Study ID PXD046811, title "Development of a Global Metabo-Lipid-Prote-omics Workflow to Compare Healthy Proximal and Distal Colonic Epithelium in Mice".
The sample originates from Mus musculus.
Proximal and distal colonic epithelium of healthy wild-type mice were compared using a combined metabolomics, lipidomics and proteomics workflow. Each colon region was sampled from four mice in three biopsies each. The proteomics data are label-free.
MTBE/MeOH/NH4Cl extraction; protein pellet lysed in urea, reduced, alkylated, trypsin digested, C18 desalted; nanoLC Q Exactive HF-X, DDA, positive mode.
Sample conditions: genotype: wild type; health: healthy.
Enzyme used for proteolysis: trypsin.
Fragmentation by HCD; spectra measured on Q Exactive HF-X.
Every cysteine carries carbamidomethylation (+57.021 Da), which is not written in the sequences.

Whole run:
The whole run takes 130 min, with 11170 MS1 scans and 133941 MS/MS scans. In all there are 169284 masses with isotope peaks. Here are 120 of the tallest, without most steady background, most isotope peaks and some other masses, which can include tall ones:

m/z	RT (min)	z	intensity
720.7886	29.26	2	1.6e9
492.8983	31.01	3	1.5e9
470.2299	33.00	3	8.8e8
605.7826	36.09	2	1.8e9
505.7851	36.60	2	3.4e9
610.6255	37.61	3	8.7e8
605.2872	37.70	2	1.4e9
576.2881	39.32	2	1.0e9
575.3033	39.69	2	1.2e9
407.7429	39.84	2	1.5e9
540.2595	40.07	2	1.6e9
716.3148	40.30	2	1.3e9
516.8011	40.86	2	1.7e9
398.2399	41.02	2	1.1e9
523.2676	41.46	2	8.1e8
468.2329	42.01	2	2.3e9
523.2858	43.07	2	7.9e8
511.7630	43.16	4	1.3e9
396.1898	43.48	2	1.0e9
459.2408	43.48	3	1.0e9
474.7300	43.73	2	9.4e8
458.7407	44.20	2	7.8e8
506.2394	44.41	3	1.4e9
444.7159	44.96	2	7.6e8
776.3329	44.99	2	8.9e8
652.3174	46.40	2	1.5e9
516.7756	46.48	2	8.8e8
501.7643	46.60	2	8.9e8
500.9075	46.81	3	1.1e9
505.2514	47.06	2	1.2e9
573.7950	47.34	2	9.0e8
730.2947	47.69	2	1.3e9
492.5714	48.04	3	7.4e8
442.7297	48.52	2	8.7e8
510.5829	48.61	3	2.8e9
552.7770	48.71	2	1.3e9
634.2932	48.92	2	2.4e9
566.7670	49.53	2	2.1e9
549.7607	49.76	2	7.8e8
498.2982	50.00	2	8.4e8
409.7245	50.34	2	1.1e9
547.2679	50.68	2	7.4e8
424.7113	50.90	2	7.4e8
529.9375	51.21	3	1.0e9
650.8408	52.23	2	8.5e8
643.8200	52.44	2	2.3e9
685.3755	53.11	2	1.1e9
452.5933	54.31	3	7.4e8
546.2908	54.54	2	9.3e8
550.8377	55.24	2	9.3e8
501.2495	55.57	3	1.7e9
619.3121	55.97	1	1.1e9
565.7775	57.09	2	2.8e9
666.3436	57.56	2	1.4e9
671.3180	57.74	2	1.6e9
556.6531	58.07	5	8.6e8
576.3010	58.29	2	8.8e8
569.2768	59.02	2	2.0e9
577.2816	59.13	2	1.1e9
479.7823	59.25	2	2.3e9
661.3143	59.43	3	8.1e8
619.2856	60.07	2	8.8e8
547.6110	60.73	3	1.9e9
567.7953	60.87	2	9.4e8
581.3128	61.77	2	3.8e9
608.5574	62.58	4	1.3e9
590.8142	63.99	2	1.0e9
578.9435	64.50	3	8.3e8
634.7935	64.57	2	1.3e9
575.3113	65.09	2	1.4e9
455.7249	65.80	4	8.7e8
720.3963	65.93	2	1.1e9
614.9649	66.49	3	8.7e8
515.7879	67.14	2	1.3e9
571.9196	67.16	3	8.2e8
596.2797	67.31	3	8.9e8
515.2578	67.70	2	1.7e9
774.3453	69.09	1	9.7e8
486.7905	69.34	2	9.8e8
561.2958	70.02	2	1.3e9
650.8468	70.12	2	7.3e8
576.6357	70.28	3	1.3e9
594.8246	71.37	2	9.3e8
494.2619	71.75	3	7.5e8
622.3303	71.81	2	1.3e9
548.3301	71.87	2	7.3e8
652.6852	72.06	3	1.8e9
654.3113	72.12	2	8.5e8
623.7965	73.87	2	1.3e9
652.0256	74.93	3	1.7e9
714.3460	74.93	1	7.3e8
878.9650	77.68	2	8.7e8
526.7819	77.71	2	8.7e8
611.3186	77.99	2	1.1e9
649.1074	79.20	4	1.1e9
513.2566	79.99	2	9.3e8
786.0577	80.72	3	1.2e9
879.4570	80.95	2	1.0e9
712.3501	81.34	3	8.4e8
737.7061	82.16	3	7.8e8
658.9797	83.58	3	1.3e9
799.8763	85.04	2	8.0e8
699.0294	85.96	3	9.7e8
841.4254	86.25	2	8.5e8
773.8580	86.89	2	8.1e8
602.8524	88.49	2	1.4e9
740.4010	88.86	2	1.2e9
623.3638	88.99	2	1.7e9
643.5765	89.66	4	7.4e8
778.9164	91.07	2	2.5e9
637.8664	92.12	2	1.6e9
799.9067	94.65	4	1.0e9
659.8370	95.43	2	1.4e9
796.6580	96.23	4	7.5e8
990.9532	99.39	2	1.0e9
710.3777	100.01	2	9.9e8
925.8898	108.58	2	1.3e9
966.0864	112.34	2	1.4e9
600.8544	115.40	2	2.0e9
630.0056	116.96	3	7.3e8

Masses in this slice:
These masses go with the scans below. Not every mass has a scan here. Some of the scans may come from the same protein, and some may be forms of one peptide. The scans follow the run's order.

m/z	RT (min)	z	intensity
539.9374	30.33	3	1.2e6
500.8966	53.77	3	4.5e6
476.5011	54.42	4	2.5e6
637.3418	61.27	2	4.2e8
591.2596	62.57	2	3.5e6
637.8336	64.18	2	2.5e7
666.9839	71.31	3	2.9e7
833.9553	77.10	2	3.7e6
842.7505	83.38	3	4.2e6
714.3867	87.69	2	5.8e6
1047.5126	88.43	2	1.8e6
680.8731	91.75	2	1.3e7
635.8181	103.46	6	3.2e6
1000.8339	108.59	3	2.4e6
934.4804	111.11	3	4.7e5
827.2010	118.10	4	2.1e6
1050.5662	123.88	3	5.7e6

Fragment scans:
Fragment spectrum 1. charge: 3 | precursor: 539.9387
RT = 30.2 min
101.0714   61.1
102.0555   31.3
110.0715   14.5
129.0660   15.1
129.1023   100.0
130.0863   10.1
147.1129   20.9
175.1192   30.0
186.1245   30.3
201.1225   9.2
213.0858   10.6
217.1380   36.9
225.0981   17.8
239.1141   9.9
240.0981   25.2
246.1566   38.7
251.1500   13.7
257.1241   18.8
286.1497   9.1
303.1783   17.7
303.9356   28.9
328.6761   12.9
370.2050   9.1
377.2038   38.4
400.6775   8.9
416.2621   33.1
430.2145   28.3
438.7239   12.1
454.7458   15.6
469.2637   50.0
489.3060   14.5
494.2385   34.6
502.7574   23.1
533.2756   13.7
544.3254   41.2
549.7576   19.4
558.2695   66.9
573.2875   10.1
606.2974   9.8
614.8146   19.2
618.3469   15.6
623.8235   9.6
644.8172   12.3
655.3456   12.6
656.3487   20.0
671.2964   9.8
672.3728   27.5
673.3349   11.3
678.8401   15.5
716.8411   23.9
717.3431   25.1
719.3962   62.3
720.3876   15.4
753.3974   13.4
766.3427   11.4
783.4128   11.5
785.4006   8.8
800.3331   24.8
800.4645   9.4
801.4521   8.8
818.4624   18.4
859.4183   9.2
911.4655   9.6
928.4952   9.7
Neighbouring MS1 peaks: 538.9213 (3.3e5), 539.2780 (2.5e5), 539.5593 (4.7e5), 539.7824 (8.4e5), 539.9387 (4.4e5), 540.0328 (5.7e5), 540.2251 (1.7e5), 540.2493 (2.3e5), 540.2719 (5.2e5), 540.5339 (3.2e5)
Fragment annotation: 147.11 (y1) | 489.31 (y4) | 618.35 (y5) | 719.40 (y6) | 818.46 (y7) | 644.82 (y11(2+)) | 673.33 (y12(2+)) | 716.84 (y13(2+)) | 186.12 (b2) | 671.30 (b7) | 800.33 (b8) | 400.68 (b8(2+)) | 129.10 (y1-H2O) | 130.09 (y1-NH3) | 800.46 (y7-H2O) | 102.06 (imm(E)) | 717.34 (y13(2+) 13C)
First choice: GKSGPDEEVTEDKVK (confidence 0.99)

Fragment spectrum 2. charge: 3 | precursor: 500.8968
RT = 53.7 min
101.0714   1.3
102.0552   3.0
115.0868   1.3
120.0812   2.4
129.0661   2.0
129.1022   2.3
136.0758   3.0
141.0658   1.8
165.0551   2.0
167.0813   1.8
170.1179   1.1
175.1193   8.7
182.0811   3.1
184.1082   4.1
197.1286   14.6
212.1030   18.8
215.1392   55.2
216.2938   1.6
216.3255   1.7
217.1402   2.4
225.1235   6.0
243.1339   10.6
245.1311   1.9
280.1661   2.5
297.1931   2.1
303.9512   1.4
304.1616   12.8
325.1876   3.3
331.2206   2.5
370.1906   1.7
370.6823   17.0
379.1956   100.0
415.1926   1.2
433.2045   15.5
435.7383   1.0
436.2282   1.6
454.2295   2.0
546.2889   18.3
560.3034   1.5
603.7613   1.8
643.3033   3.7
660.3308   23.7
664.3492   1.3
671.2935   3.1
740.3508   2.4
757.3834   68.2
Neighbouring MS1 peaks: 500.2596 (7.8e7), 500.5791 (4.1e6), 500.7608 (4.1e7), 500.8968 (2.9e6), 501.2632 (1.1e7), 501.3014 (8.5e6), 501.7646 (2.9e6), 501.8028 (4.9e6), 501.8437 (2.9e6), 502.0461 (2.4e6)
Fragment annotation: 182.08 (y1) | 603.76 (b10(2+)) | 102.06 (imm(E)) | 136.08 (imm(Y))
First choice: YRDSHEPTYGIY (confidence 0.60)
Probable co-eluting peptide: ELPNIEER (2+, m/z 500.26): 175.12 (y1) | 243.13 (b2) | 304.16 (y2) | 433.20 (y3) | 454.23 (b4) | 546.29 (y4) | 660.33 (y5) | 757.38 (y6)

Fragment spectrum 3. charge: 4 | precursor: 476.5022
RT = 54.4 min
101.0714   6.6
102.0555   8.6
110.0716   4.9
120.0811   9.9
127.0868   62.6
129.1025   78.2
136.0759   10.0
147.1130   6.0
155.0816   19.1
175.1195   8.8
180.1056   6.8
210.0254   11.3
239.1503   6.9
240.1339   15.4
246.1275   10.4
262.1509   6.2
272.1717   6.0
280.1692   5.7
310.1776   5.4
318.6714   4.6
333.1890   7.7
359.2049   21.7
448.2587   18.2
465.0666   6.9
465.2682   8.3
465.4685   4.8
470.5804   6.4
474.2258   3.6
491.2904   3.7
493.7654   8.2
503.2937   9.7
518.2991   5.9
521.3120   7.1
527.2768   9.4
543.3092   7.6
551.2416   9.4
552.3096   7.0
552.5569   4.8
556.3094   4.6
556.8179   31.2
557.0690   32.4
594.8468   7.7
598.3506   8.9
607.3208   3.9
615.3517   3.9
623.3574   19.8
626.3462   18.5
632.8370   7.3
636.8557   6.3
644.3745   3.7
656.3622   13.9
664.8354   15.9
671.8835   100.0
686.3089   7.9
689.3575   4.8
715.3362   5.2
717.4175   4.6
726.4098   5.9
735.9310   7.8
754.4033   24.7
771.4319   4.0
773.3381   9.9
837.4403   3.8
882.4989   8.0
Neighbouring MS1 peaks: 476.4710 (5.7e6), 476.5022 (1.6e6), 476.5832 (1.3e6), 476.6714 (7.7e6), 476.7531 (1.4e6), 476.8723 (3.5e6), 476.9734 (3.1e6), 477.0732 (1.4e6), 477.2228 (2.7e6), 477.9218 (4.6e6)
Fragment annotation: 175.12 (y1) | 262.15 (y2) | 333.19 (y3) | 503.29 (y5) | 689.36 (y7) | 127.09 (b3(3+)) | 493.77 (b9(2+)) | 102.06 (imm(E)) | 110.07 (imm(H))
First choice: HKLANPPPMVEGEGLASR (confidence 0.90)

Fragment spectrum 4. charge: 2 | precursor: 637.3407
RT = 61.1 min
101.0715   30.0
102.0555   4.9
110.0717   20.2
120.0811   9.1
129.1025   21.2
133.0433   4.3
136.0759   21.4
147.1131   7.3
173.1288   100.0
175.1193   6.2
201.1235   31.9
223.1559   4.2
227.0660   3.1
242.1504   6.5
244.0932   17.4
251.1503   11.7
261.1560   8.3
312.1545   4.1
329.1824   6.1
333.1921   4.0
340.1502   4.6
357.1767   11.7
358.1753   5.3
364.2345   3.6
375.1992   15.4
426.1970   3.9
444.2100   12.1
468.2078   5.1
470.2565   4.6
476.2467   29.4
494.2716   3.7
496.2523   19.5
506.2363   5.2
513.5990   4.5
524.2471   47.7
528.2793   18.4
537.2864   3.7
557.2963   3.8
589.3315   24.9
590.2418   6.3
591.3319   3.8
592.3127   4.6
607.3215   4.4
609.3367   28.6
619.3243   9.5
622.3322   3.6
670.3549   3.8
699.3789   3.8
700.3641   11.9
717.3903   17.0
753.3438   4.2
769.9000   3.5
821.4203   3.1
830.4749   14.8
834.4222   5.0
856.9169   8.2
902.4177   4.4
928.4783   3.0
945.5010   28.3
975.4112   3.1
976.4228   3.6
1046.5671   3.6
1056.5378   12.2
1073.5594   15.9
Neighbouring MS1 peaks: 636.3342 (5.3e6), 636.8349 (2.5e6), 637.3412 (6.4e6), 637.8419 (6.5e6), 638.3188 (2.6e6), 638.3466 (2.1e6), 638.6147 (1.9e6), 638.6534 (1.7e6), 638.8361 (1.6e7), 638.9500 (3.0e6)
Fragment annotation: 147.11 (y1) | 261.16 (y2) | 375.20 (y3) | 476.25 (y4) | 589.33 (y5) | 717.39 (y6) | 830.47 (y7) | 945.50 (y8) | 1073.56 (y9) | 537.29 (y9(2+)) | 201.12 (b2) | 329.18 (b3) | 444.21 (b4) | 557.30 (b5) | 129.10 (y1-H2O) | 358.18 (y3-NH3) | 699.38 (y6-H2O) | 700.36 (y6-NH3) | 928.48 (y8-NH3) | 1056.54 (y9-NH3) | 528.28 (y9-H2O(2+)) | 312.15 (b3-NH3) | 426.20 (b4-H2O) | 173.13 (a2) | 242.15 (int(LQ)) | 244.09 (int(QD)) | 357.18 (int(LQD)) | 101.07 (imm(Q))
First choice: SLQDLQLTNNK (confidence 0.99)

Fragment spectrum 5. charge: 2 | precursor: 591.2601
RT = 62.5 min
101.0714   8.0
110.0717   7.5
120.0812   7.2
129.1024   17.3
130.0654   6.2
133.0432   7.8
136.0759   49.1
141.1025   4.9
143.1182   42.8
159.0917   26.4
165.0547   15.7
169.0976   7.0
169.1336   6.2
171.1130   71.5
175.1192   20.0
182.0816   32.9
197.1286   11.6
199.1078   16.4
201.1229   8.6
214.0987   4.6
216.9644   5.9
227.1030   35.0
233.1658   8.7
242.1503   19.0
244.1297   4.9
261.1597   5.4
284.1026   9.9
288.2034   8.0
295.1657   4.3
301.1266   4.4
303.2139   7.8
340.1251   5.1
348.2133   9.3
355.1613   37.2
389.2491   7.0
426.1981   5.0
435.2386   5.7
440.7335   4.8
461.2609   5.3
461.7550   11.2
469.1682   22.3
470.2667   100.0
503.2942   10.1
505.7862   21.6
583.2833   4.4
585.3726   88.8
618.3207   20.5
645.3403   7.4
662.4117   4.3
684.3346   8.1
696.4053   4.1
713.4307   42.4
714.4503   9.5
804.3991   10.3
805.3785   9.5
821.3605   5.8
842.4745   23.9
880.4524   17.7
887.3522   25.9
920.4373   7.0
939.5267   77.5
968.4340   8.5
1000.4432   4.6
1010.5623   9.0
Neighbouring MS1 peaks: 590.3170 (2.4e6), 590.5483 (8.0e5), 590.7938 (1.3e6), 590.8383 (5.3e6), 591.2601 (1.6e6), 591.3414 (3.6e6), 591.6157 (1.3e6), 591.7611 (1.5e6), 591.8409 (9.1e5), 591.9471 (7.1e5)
Fragment annotation: 182.08 (y1) | 295.17 (y2) | 340.13 (b3) | 469.17 (b4) | 887.35 (b8) | 1000.44 (b9) | 110.07 (imm(H)) | 136.08 (imm(Y))
First choice: DSHEPTYGIY (confidence 0.90)
Probable co-eluting peptide: GLAPEQPVTLR (2+, m/z 590.84): 171.11 (b2) | 175.12 (y1) | 242.15 (b3) | 288.20 (y2) | 389.25 (y3) | 585.37 (y5) | 713.43 (y6) | 842.47 (y7) | 939.53 (y8) | 1010.56 (y9)

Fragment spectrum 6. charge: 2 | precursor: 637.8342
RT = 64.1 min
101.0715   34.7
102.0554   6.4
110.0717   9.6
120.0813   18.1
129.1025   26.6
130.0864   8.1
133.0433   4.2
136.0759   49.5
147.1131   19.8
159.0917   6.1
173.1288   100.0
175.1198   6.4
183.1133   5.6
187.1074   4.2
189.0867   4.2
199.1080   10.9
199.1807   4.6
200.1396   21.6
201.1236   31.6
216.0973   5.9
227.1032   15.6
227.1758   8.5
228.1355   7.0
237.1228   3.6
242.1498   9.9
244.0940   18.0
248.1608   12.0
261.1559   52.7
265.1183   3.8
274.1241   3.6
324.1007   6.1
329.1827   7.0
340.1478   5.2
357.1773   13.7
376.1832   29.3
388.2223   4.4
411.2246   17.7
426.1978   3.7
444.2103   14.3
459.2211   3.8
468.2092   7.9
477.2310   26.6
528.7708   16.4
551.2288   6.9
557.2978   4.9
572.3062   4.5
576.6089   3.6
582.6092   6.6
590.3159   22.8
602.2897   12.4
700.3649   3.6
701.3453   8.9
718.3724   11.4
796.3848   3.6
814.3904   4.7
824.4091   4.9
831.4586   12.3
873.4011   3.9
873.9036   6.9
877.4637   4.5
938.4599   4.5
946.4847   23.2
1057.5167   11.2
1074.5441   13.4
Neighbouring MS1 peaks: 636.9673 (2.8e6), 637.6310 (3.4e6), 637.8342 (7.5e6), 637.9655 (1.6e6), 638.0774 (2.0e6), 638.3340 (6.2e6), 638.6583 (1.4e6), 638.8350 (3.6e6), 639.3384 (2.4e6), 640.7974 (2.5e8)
Against scan 4, the neutral mass is about 0.99 Da heavier. Shared peaks include that scan's b2, b3, b4, b5, y1 and y2. Moved by the same mass: that scan's y3 to 376.18, y4 to 477.23, y5 to 590.32, y6 to 718.37, y7 to 831.46.
Fragment annotation: 147.11 (y1) | 261.16 (y2) | 376.18 (y3) | 477.23 (y4) | 590.32 (y5) | 718.37 (y6) | 831.46 (y7) | 946.48 (y8) | 1074.54 (y9) | 201.12 (b2) | 329.18 (b3) | 444.21 (b4) | 557.30 (b5) | 129.10 (y1-H2O) | 130.09 (y1-NH3) | 459.22 (y4-H2O) | 572.31 (y5-H2O) | 700.36 (y6-H2O) | 701.35 (y6-NH3) | 1057.52 (y9-NH3) | 528.77 (y9-H2O(2+)) | 183.11 (b2-H2O) | 426.20 (b4-H2O) | 173.13 (a2) | 216.10 (int(QD-CO)) | 242.15 (int(LQ)) | 244.09 (int(QD)) | 357.18 (int(LQD)) | 101.07 (imm(Q))
First choice: SLQDLQLTN(+0.98)NK (confidence 0.95)

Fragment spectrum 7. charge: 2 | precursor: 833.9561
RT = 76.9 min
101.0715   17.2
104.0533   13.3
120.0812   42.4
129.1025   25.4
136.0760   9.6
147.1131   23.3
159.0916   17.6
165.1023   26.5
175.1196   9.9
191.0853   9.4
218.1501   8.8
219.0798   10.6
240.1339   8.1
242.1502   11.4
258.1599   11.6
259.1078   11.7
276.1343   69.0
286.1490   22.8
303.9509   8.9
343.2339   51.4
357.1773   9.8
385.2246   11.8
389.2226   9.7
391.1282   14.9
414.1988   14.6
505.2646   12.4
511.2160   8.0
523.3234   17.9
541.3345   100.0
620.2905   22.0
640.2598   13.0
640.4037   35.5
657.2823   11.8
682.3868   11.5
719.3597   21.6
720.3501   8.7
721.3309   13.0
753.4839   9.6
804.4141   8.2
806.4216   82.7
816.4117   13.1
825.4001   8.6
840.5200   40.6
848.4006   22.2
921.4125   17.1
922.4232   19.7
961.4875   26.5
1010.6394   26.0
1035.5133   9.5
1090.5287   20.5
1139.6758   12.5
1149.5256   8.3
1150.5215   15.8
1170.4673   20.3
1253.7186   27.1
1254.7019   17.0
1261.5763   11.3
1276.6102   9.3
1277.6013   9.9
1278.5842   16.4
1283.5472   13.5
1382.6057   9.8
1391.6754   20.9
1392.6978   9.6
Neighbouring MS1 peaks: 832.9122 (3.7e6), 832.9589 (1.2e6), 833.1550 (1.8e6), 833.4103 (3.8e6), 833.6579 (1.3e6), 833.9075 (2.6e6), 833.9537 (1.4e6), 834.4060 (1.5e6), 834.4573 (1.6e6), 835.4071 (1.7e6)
Fragment annotation: none
First choice: unidentified

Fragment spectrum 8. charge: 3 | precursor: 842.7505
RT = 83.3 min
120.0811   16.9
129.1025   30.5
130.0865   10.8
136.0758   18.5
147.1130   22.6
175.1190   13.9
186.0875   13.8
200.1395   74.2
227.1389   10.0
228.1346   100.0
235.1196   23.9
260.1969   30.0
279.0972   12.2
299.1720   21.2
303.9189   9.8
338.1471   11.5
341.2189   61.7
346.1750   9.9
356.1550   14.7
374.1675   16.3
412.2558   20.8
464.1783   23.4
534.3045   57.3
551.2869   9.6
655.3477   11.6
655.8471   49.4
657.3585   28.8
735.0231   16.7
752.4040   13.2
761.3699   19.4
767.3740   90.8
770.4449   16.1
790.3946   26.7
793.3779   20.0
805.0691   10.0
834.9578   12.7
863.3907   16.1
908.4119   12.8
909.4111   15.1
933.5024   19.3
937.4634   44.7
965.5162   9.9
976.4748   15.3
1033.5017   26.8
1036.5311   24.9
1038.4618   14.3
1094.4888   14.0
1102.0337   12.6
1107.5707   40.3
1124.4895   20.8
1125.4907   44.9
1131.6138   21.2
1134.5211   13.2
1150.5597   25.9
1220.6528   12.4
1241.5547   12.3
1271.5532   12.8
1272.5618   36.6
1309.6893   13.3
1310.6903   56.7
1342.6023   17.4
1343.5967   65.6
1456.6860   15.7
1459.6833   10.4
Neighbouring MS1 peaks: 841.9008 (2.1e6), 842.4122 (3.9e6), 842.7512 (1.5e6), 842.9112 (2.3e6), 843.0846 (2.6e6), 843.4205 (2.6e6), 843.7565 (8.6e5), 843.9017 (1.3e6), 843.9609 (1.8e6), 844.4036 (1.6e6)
Fragment annotation: 147.11 (y1) | 260.20 (y2) | 657.36 (y6) | 770.44 (y7) | 933.50 (y8) | 1033.50 (y19(2+)) | 1102.03 (y20(2+)) | 735.02 (y20(3+)) | 1150.56 (y21(2+)) | 805.07 (y22(3+)) | 227.14 (b2) | 863.39 (b8) | 976.47 (b9) | 129.10 (y1-H2O) | 130.09 (y1-NH3) | 767.37 (y14-NH3(2+)) | 136.08 (imm(Y))
First choice: (+42.01)-ALPHSEDAITGDTDKYLGPQDLK (confidence 0.99)
Probable co-eluting peptide: NLIAFSEDGSDPYVR (2+, m/z 841.90): 175.12 (y1) | 228.13 (b2) | 341.22 (b3) | 412.26 (b4) | 534.30 (y4) | 908.41 (y8) | 1124.49 (y10) | 1271.55 (y11)

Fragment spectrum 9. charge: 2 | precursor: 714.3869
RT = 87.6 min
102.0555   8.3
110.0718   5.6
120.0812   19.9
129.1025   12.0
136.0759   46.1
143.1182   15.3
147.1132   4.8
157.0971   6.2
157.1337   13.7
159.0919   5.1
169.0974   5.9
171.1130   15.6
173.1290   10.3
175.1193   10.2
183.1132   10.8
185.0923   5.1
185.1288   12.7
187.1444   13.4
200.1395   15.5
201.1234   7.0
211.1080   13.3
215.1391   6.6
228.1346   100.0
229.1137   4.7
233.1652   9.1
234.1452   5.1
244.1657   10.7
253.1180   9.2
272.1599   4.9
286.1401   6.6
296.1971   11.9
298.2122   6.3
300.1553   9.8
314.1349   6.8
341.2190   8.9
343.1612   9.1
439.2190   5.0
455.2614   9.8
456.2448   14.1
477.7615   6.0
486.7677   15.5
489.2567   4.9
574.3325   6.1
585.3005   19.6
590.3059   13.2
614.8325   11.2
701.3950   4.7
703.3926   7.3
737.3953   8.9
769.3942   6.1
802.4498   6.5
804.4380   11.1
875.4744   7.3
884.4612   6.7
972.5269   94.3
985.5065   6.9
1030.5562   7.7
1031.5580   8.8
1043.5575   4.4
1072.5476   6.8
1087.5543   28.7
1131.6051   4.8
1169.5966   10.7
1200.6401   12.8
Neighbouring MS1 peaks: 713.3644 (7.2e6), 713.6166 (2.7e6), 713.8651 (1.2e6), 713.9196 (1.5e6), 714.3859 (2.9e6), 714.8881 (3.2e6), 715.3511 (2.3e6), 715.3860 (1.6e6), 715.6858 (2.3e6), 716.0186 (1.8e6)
Fragment annotation: 175.12 (y1) | 489.26 (y3) | 590.31 (y4) | 703.39 (y5) | 804.44 (y6) | 875.47 (y7) | 972.53 (y8) | 486.77 (y8(2+)) | 1087.55 (y9) | 1200.64 (y10) | 228.13 (b2) | 341.22 (b3) | 456.24 (b4) | 477.76 (y8-H2O(2+)) | 211.11 (b2-NH3) | 439.22 (b4-NH3) | 200.14 (a2) | 169.10 (int(PA)) | 187.14 (int(TI-CO)) | 215.14 (int(TI)) | 343.16 (int(NID)) | 159.09 (imm(W))
First choice: LNIDPATITWQR (confidence 0.99)
Probable co-eluting peptide: LFPSTFYSAQLR (2+, m/z 715.38): 574.33 (y5) | 737.40 (y6) | 884.46 (y7) | 985.51 (y8) | 1072.55 (y9) | 1169.60 (y10)

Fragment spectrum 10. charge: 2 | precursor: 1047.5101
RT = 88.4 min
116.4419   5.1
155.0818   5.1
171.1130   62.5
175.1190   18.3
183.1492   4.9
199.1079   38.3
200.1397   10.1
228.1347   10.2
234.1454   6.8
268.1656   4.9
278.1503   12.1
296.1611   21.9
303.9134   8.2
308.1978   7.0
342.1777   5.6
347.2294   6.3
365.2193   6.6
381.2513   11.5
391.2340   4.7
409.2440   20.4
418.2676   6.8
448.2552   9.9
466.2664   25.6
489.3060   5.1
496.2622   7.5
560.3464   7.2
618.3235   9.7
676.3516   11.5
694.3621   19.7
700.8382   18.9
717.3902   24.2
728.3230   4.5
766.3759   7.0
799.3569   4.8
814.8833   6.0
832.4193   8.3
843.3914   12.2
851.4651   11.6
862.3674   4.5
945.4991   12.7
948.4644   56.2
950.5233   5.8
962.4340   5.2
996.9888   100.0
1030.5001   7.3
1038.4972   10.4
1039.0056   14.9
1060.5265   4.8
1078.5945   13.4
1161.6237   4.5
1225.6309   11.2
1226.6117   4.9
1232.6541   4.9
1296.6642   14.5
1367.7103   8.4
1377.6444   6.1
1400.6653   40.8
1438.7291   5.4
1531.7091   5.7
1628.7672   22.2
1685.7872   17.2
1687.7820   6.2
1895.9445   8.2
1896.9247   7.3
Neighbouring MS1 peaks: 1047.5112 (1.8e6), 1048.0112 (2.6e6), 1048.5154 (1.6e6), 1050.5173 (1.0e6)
Fragment annotation: 175.12 (y1) | 618.32 (y5) | 717.39 (y6) | 832.42 (y7) | 945.50 (y8) | 1060.53 (y9) | 1400.67 (y12) | 700.84 (y12(2+)) | 1531.71 (y13) | 1628.77 (y14) | 814.88 (y14(2+)) | 1685.79 (y15) | 843.39 (y15(2+)) | 948.46 (y17(2+)) | 996.99 (y18(2+)) | 199.11 (b2) | 296.16 (b3) | 409.24 (b4) | 466.27 (b5) | 694.36 (b7) | 1377.64 (b13) | 278.15 (b3-H2O) | 391.23 (b4-H2O) | 448.26 (b5-H2O) | 676.35 (b7-H2O) | 171.11 (a2) | 268.17 (a3) | 381.25 (a4) | 1038.50 (precursor-H2O(2+)) | 1039.01 (precursor-NH3(2+)) | 155.08 (int(GP)) | 200.14 (int(NL-CO)) | 228.13 (int(NL)) | 308.20 (int(PPL)) | 365.22 (int(PPLG)) | 496.26 (int(PLGPM))
First choice: TPPLGPMPNEDIDVSNLER (confidence 0.99)

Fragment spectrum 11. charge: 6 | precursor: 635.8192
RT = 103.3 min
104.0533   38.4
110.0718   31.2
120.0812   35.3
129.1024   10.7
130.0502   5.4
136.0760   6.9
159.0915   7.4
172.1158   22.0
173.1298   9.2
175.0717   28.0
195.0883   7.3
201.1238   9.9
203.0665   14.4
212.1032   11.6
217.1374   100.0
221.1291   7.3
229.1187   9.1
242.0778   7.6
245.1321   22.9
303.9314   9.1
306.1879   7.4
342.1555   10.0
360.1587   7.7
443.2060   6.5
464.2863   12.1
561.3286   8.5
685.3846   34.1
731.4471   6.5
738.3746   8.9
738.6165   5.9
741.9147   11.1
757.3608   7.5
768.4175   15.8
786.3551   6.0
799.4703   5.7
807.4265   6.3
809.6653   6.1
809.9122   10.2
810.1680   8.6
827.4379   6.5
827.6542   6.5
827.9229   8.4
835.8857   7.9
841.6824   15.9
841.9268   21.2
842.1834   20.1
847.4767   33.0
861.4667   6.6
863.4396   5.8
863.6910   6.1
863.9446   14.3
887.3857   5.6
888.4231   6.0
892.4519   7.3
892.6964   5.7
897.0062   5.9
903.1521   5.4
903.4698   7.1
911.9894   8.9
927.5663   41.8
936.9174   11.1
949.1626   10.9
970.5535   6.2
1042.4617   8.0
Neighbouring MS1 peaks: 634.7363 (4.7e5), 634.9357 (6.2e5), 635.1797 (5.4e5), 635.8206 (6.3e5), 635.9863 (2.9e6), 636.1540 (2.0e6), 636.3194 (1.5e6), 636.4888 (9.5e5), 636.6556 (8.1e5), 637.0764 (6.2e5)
Fragment annotation: 731.45 (y6) | 927.57 (y8) | 464.29 (y8(2+)) | 561.33 (y10(2+)) | 685.38 (y12(2+)) | 741.91 (y13(2+)) | 847.48 (y15(2+)) | 897.01 (y16(2+)) | 970.55 (y17(2+)) | 903.15 (y24(3+)) | 245.13 (b2) | 360.16 (b3) | 129.10 (y1-H2O) | 217.14 (a2) | 173.13 (int(SL-CO)) | 175.07 (int(DS-CO)) | 195.09 (int(GH)) | 201.12 (int(SL)) | 203.07 (int(DS)) | 212.10 (int(PN)) | 229.12 (int(LD)) | 342.16 (int(GHF)) | 443.21 (int(TFGH)) | 104.05 (imm(M)) | 110.07 (imm(H)) | 120.08 (imm(F)) | 136.08 (imm(Y))
First choice: MLDSGADYLHLDVMDGHFVPNITFGHPVVESLRK (confidence 0.90)

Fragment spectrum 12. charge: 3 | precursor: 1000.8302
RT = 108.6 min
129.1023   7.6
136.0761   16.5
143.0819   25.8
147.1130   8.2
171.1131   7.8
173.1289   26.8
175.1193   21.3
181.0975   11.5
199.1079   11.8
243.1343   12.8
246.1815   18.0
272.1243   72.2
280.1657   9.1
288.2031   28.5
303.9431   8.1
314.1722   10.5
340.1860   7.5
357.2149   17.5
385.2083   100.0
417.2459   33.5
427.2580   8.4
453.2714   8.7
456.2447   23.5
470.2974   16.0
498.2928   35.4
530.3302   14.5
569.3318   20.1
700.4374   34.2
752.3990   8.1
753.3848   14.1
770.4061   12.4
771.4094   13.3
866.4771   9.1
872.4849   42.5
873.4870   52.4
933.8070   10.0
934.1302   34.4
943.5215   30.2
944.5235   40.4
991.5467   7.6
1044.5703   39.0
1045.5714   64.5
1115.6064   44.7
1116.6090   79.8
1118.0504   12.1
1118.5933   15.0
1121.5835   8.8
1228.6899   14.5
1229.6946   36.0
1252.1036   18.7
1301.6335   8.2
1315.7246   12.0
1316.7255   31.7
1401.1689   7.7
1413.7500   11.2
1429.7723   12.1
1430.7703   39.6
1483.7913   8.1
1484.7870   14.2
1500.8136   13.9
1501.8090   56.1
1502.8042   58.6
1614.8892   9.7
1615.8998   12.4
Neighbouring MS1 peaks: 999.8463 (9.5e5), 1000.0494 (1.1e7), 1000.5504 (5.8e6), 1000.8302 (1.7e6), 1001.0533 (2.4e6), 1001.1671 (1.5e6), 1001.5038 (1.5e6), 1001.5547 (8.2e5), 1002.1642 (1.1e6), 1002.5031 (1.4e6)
Fragment annotation: 147.11 (y1) | 246.18 (y2) | 1121.58 (y9) | 1252.10 (y20(2+)) | 1301.63 (y21(2+)) | 934.13 (y23(3+)) | 498.29 (b5) | 129.10 (y1-H2O) | 280.17 (b3-H2O) | 173.13 (a2) | 470.30 (a5) | 136.08 (imm(Y))
First choice: SIPTVNENLEN(+0.98)YYLEVNELEKFDVK (confidence 0.20) / SIPTVNEN(+0.98)LENYYLEVNELEKFDVK (confidence 0.20) / SIPTVN(+0.98)ENLENYYLEVNELEKFDVK (confidence 0.15)

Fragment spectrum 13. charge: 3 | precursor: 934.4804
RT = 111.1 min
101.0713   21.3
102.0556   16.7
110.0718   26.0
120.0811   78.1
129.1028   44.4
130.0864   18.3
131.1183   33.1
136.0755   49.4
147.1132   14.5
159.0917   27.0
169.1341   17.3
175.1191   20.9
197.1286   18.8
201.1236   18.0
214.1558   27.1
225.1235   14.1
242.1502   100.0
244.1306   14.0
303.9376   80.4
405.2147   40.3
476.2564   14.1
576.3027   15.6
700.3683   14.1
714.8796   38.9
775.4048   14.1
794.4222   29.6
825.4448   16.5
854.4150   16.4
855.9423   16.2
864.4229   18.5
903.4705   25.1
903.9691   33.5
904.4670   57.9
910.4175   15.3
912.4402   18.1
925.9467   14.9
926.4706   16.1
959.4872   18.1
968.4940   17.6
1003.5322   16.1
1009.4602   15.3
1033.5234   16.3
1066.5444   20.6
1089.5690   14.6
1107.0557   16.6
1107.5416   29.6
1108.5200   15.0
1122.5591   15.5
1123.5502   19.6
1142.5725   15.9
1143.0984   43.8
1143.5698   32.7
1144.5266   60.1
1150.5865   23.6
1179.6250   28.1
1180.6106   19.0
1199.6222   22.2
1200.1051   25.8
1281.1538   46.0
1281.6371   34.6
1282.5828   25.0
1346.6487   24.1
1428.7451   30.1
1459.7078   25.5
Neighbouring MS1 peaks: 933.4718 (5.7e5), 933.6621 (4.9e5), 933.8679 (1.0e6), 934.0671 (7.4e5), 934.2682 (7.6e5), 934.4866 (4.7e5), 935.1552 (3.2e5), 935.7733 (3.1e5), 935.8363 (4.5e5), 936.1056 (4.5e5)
Fragment annotation: 175.12 (y1) | 1346.65 (y11) | 903.97 (y15(2+)) | 1033.52 (y17(2+)) | 1107.06 (y18(2+)) | 1142.57 (y19(2+)) | 242.15 (b2) | 405.21 (b3) | 959.49 (y16-NH3(2+)) | 225.12 (b2-NH3) | 214.16 (a2) | 101.07 (imm(Q)) | 102.06 (imm(E)) | 110.07 (imm(H)) | 120.08 (imm(F)) | 136.08 (imm(Y)) | 904.47 (y15(2+) 13C)
First choice: LQYLAFMQPHLLGNEFTHLEFPR (confidence 0.90)

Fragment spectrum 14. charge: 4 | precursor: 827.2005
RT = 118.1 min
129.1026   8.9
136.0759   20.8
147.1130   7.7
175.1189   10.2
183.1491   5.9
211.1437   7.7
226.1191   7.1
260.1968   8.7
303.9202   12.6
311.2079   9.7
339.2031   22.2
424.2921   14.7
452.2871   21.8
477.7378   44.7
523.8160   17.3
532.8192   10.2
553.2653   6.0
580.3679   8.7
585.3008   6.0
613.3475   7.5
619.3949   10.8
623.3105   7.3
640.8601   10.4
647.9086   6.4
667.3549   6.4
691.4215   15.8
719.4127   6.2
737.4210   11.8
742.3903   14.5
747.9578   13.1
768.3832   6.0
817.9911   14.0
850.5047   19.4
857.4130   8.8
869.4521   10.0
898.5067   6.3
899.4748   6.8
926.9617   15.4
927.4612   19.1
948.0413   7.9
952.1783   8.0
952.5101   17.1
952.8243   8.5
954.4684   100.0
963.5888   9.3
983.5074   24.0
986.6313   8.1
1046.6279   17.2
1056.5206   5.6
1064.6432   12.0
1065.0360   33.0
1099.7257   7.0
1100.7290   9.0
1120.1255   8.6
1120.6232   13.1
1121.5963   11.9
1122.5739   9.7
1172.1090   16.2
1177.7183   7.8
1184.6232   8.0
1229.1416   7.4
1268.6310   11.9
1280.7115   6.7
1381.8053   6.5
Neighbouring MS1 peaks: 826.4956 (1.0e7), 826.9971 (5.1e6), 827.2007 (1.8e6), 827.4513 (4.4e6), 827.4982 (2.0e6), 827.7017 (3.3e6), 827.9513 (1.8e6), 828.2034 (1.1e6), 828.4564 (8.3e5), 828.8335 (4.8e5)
Fragment annotation: 175.12 (y1) | 613.35 (y4) | 742.39 (y5) | 857.41 (y6) | 954.47 (y7) | 477.74 (y7(2+)) | 1268.63 (y10) | 869.45 (y14(2+)) | 926.96 (y15(2+)) | 983.51 (y16(2+)) | 1065.04 (y17(2+)) | 1172.11 (y19(2+)) | 952.18 (y24(3+)) | 211.14 (b2) | 339.20 (b4) | 452.29 (b5) | 737.42 (b8) | 850.50 (b9) | 963.59 (b10) | 1064.64 (b11) | 1177.72 (b12) | 1120.13 (b21(2+)) | 1056.52 (y17-NH3(2+)) | 719.41 (b8-H2O) | 1046.63 (b11-H2O) | 183.15 (a2) | 311.21 (a4) | 424.29 (a5) | 226.12 (int(PAG)) | 136.08 (imm(Y)) | 927.46 (y15(2+) 13C) | 952.51 (y24(3+) 13C) | 1120.62 (b21(2+) 13C)
First choice: LPAGLPTSLLTLYLDNNKISNIPDEYFKR (confidence 0.98)

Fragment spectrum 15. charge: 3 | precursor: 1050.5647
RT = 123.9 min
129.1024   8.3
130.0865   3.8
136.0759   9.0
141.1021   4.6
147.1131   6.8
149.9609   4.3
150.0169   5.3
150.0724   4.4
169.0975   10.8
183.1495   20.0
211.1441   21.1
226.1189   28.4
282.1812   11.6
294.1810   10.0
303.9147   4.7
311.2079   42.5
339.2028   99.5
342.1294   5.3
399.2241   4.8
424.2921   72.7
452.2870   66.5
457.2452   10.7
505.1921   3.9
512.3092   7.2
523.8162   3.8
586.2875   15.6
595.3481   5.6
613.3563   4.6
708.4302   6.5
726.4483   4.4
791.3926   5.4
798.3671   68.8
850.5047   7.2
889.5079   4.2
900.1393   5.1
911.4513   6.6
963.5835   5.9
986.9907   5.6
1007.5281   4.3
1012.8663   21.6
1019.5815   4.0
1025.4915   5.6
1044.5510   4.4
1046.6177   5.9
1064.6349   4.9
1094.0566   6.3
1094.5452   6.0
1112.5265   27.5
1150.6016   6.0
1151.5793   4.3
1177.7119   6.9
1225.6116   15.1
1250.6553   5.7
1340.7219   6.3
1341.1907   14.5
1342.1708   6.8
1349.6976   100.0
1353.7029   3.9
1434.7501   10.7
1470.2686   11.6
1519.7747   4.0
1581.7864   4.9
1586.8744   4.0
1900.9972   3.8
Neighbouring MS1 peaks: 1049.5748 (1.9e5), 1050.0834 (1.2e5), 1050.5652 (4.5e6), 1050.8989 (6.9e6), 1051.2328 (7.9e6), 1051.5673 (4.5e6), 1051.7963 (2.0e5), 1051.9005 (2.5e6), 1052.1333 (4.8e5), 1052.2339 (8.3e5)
Against scan 14, the neutral mass is about 156.10 Da lighter. Shared peaks include scan 14's b2, b4, b5, b9, b10, b11 and b12. Shifted by that mass, divided by the ion's charge: that scan's y4 to 457.25 (y3 here), y5 to 586.29 (y4 here), y7 to 798.37 (y6 here), y10 to 1112.53 (y9 here), y14(2+) to 791.39 (y13(2+) here).
Fragment annotation: 147.11 (y1) | 294.18 (y2) | 457.25 (y3) | 586.29 (y4) | 798.37 (y6) | 911.45 (y7) | 1025.49 (y8) | 1112.53 (y9) | 1225.61 (y10) | 1353.70 (y11) | 1581.79 (y13) | 791.39 (y13(2+)) | 986.99 (y16(2+)) | 1094.06 (y18(2+)) | 1150.60 (y19(2+)) | 1250.66 (y21(2+)) | 1349.70 (y23(2+)) | 1434.75 (y25(2+)) | 1470.27 (y26(2+)) | 1012.87 (y27(3+)) | 211.14 (b2) | 282.18 (b3) | 339.20 (b4) | 452.29 (b5) | 850.50 (b9) | 963.58 (b10) | 1064.63 (b11) | 1177.71 (b12) | 1019.58 (b19(2+)) | 129.10 (y1-H2O) | 130.09 (y1-NH3) | 1341.19 (y23-NH3(2+)) | 1046.62 (b11-H2O) | 183.15 (a2) | 311.21 (a4) | 424.29 (a5) | 1044.55 (precursor-H2O(3+)) | 141.10 (int(PA-CO)) | 169.10 (int(PA)) | 226.12 (int(PAG)) | 342.13 (int(PDE)) | 399.22 (int(LPTS)) | 505.19 (int(PDEY)) | 512.31 (int(PTSLL)) | 613.36 (int(PTSLLT)) | 136.08 (imm(Y))
First choice: LPAGLPTSLLTLYLDNNKISNIPDEYFK (confidence 0.99)

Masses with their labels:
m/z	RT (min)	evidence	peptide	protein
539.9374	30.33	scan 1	GKSGPDEEVTEDKVK	Ank3
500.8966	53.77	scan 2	YRDSHEPTYGIY (uncertain)	Mrpl38, if the peptide is right
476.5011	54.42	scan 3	HKLANPPPMVEGEGLASR	Ank3
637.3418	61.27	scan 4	SLQDLQLTNNK	Lum
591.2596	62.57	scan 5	DSHEPTYGIY	Mrpl38
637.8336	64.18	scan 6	SLQDLQLTN(+0.98)NK	Lum
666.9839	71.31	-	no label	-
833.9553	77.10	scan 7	no label	-
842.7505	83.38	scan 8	(+42.01)-ALPHSEDAITGDTDKYLGPQDLK	a variant or close relative of Ank3
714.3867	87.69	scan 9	LNIDPATITWQR	Mthfd1l
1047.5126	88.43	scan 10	TPPLGPMPNEDIDVSNLER	Mrpl38
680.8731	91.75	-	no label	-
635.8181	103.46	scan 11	MLDSGADYLHLDVMDGHFVPNITFGHPVVESLRK	Rpe
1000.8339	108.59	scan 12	SIPTVNENLEN(+0.98)YYLEVNELEKFDVK (only a guess)	Lum, if the peptide is right
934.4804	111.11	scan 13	LQYLAFMQPHLLGNEFTHLEFPR	Ppm1h
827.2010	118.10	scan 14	LPAGLPTSLLTLYLDNNKISNIPDEYFKR	Lum
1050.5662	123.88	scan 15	LPAGLPTSLLTLYLDNNKISNIPDEYFK	Lum

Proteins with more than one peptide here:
- Scans 1, 3 and 8: 3 peptides of Ankyrin-3 (Ank3, G5E8K5) or of its close relatives.
- Scans 4, 6, 14 and 15: 3 peptides of Lumican (Lum, P51885). These scans cover residues 138-148 and 199-227 of its 338 residues. Scan 12 may belong here too.
- Scans 5 and 10: 2 peptides of Large ribosomal subunit protein mL38 (Mrpl38, Q8K2M0). These scans cover residues 29-47 and 371-380 of its 380 residues. Scan 2 may belong here too.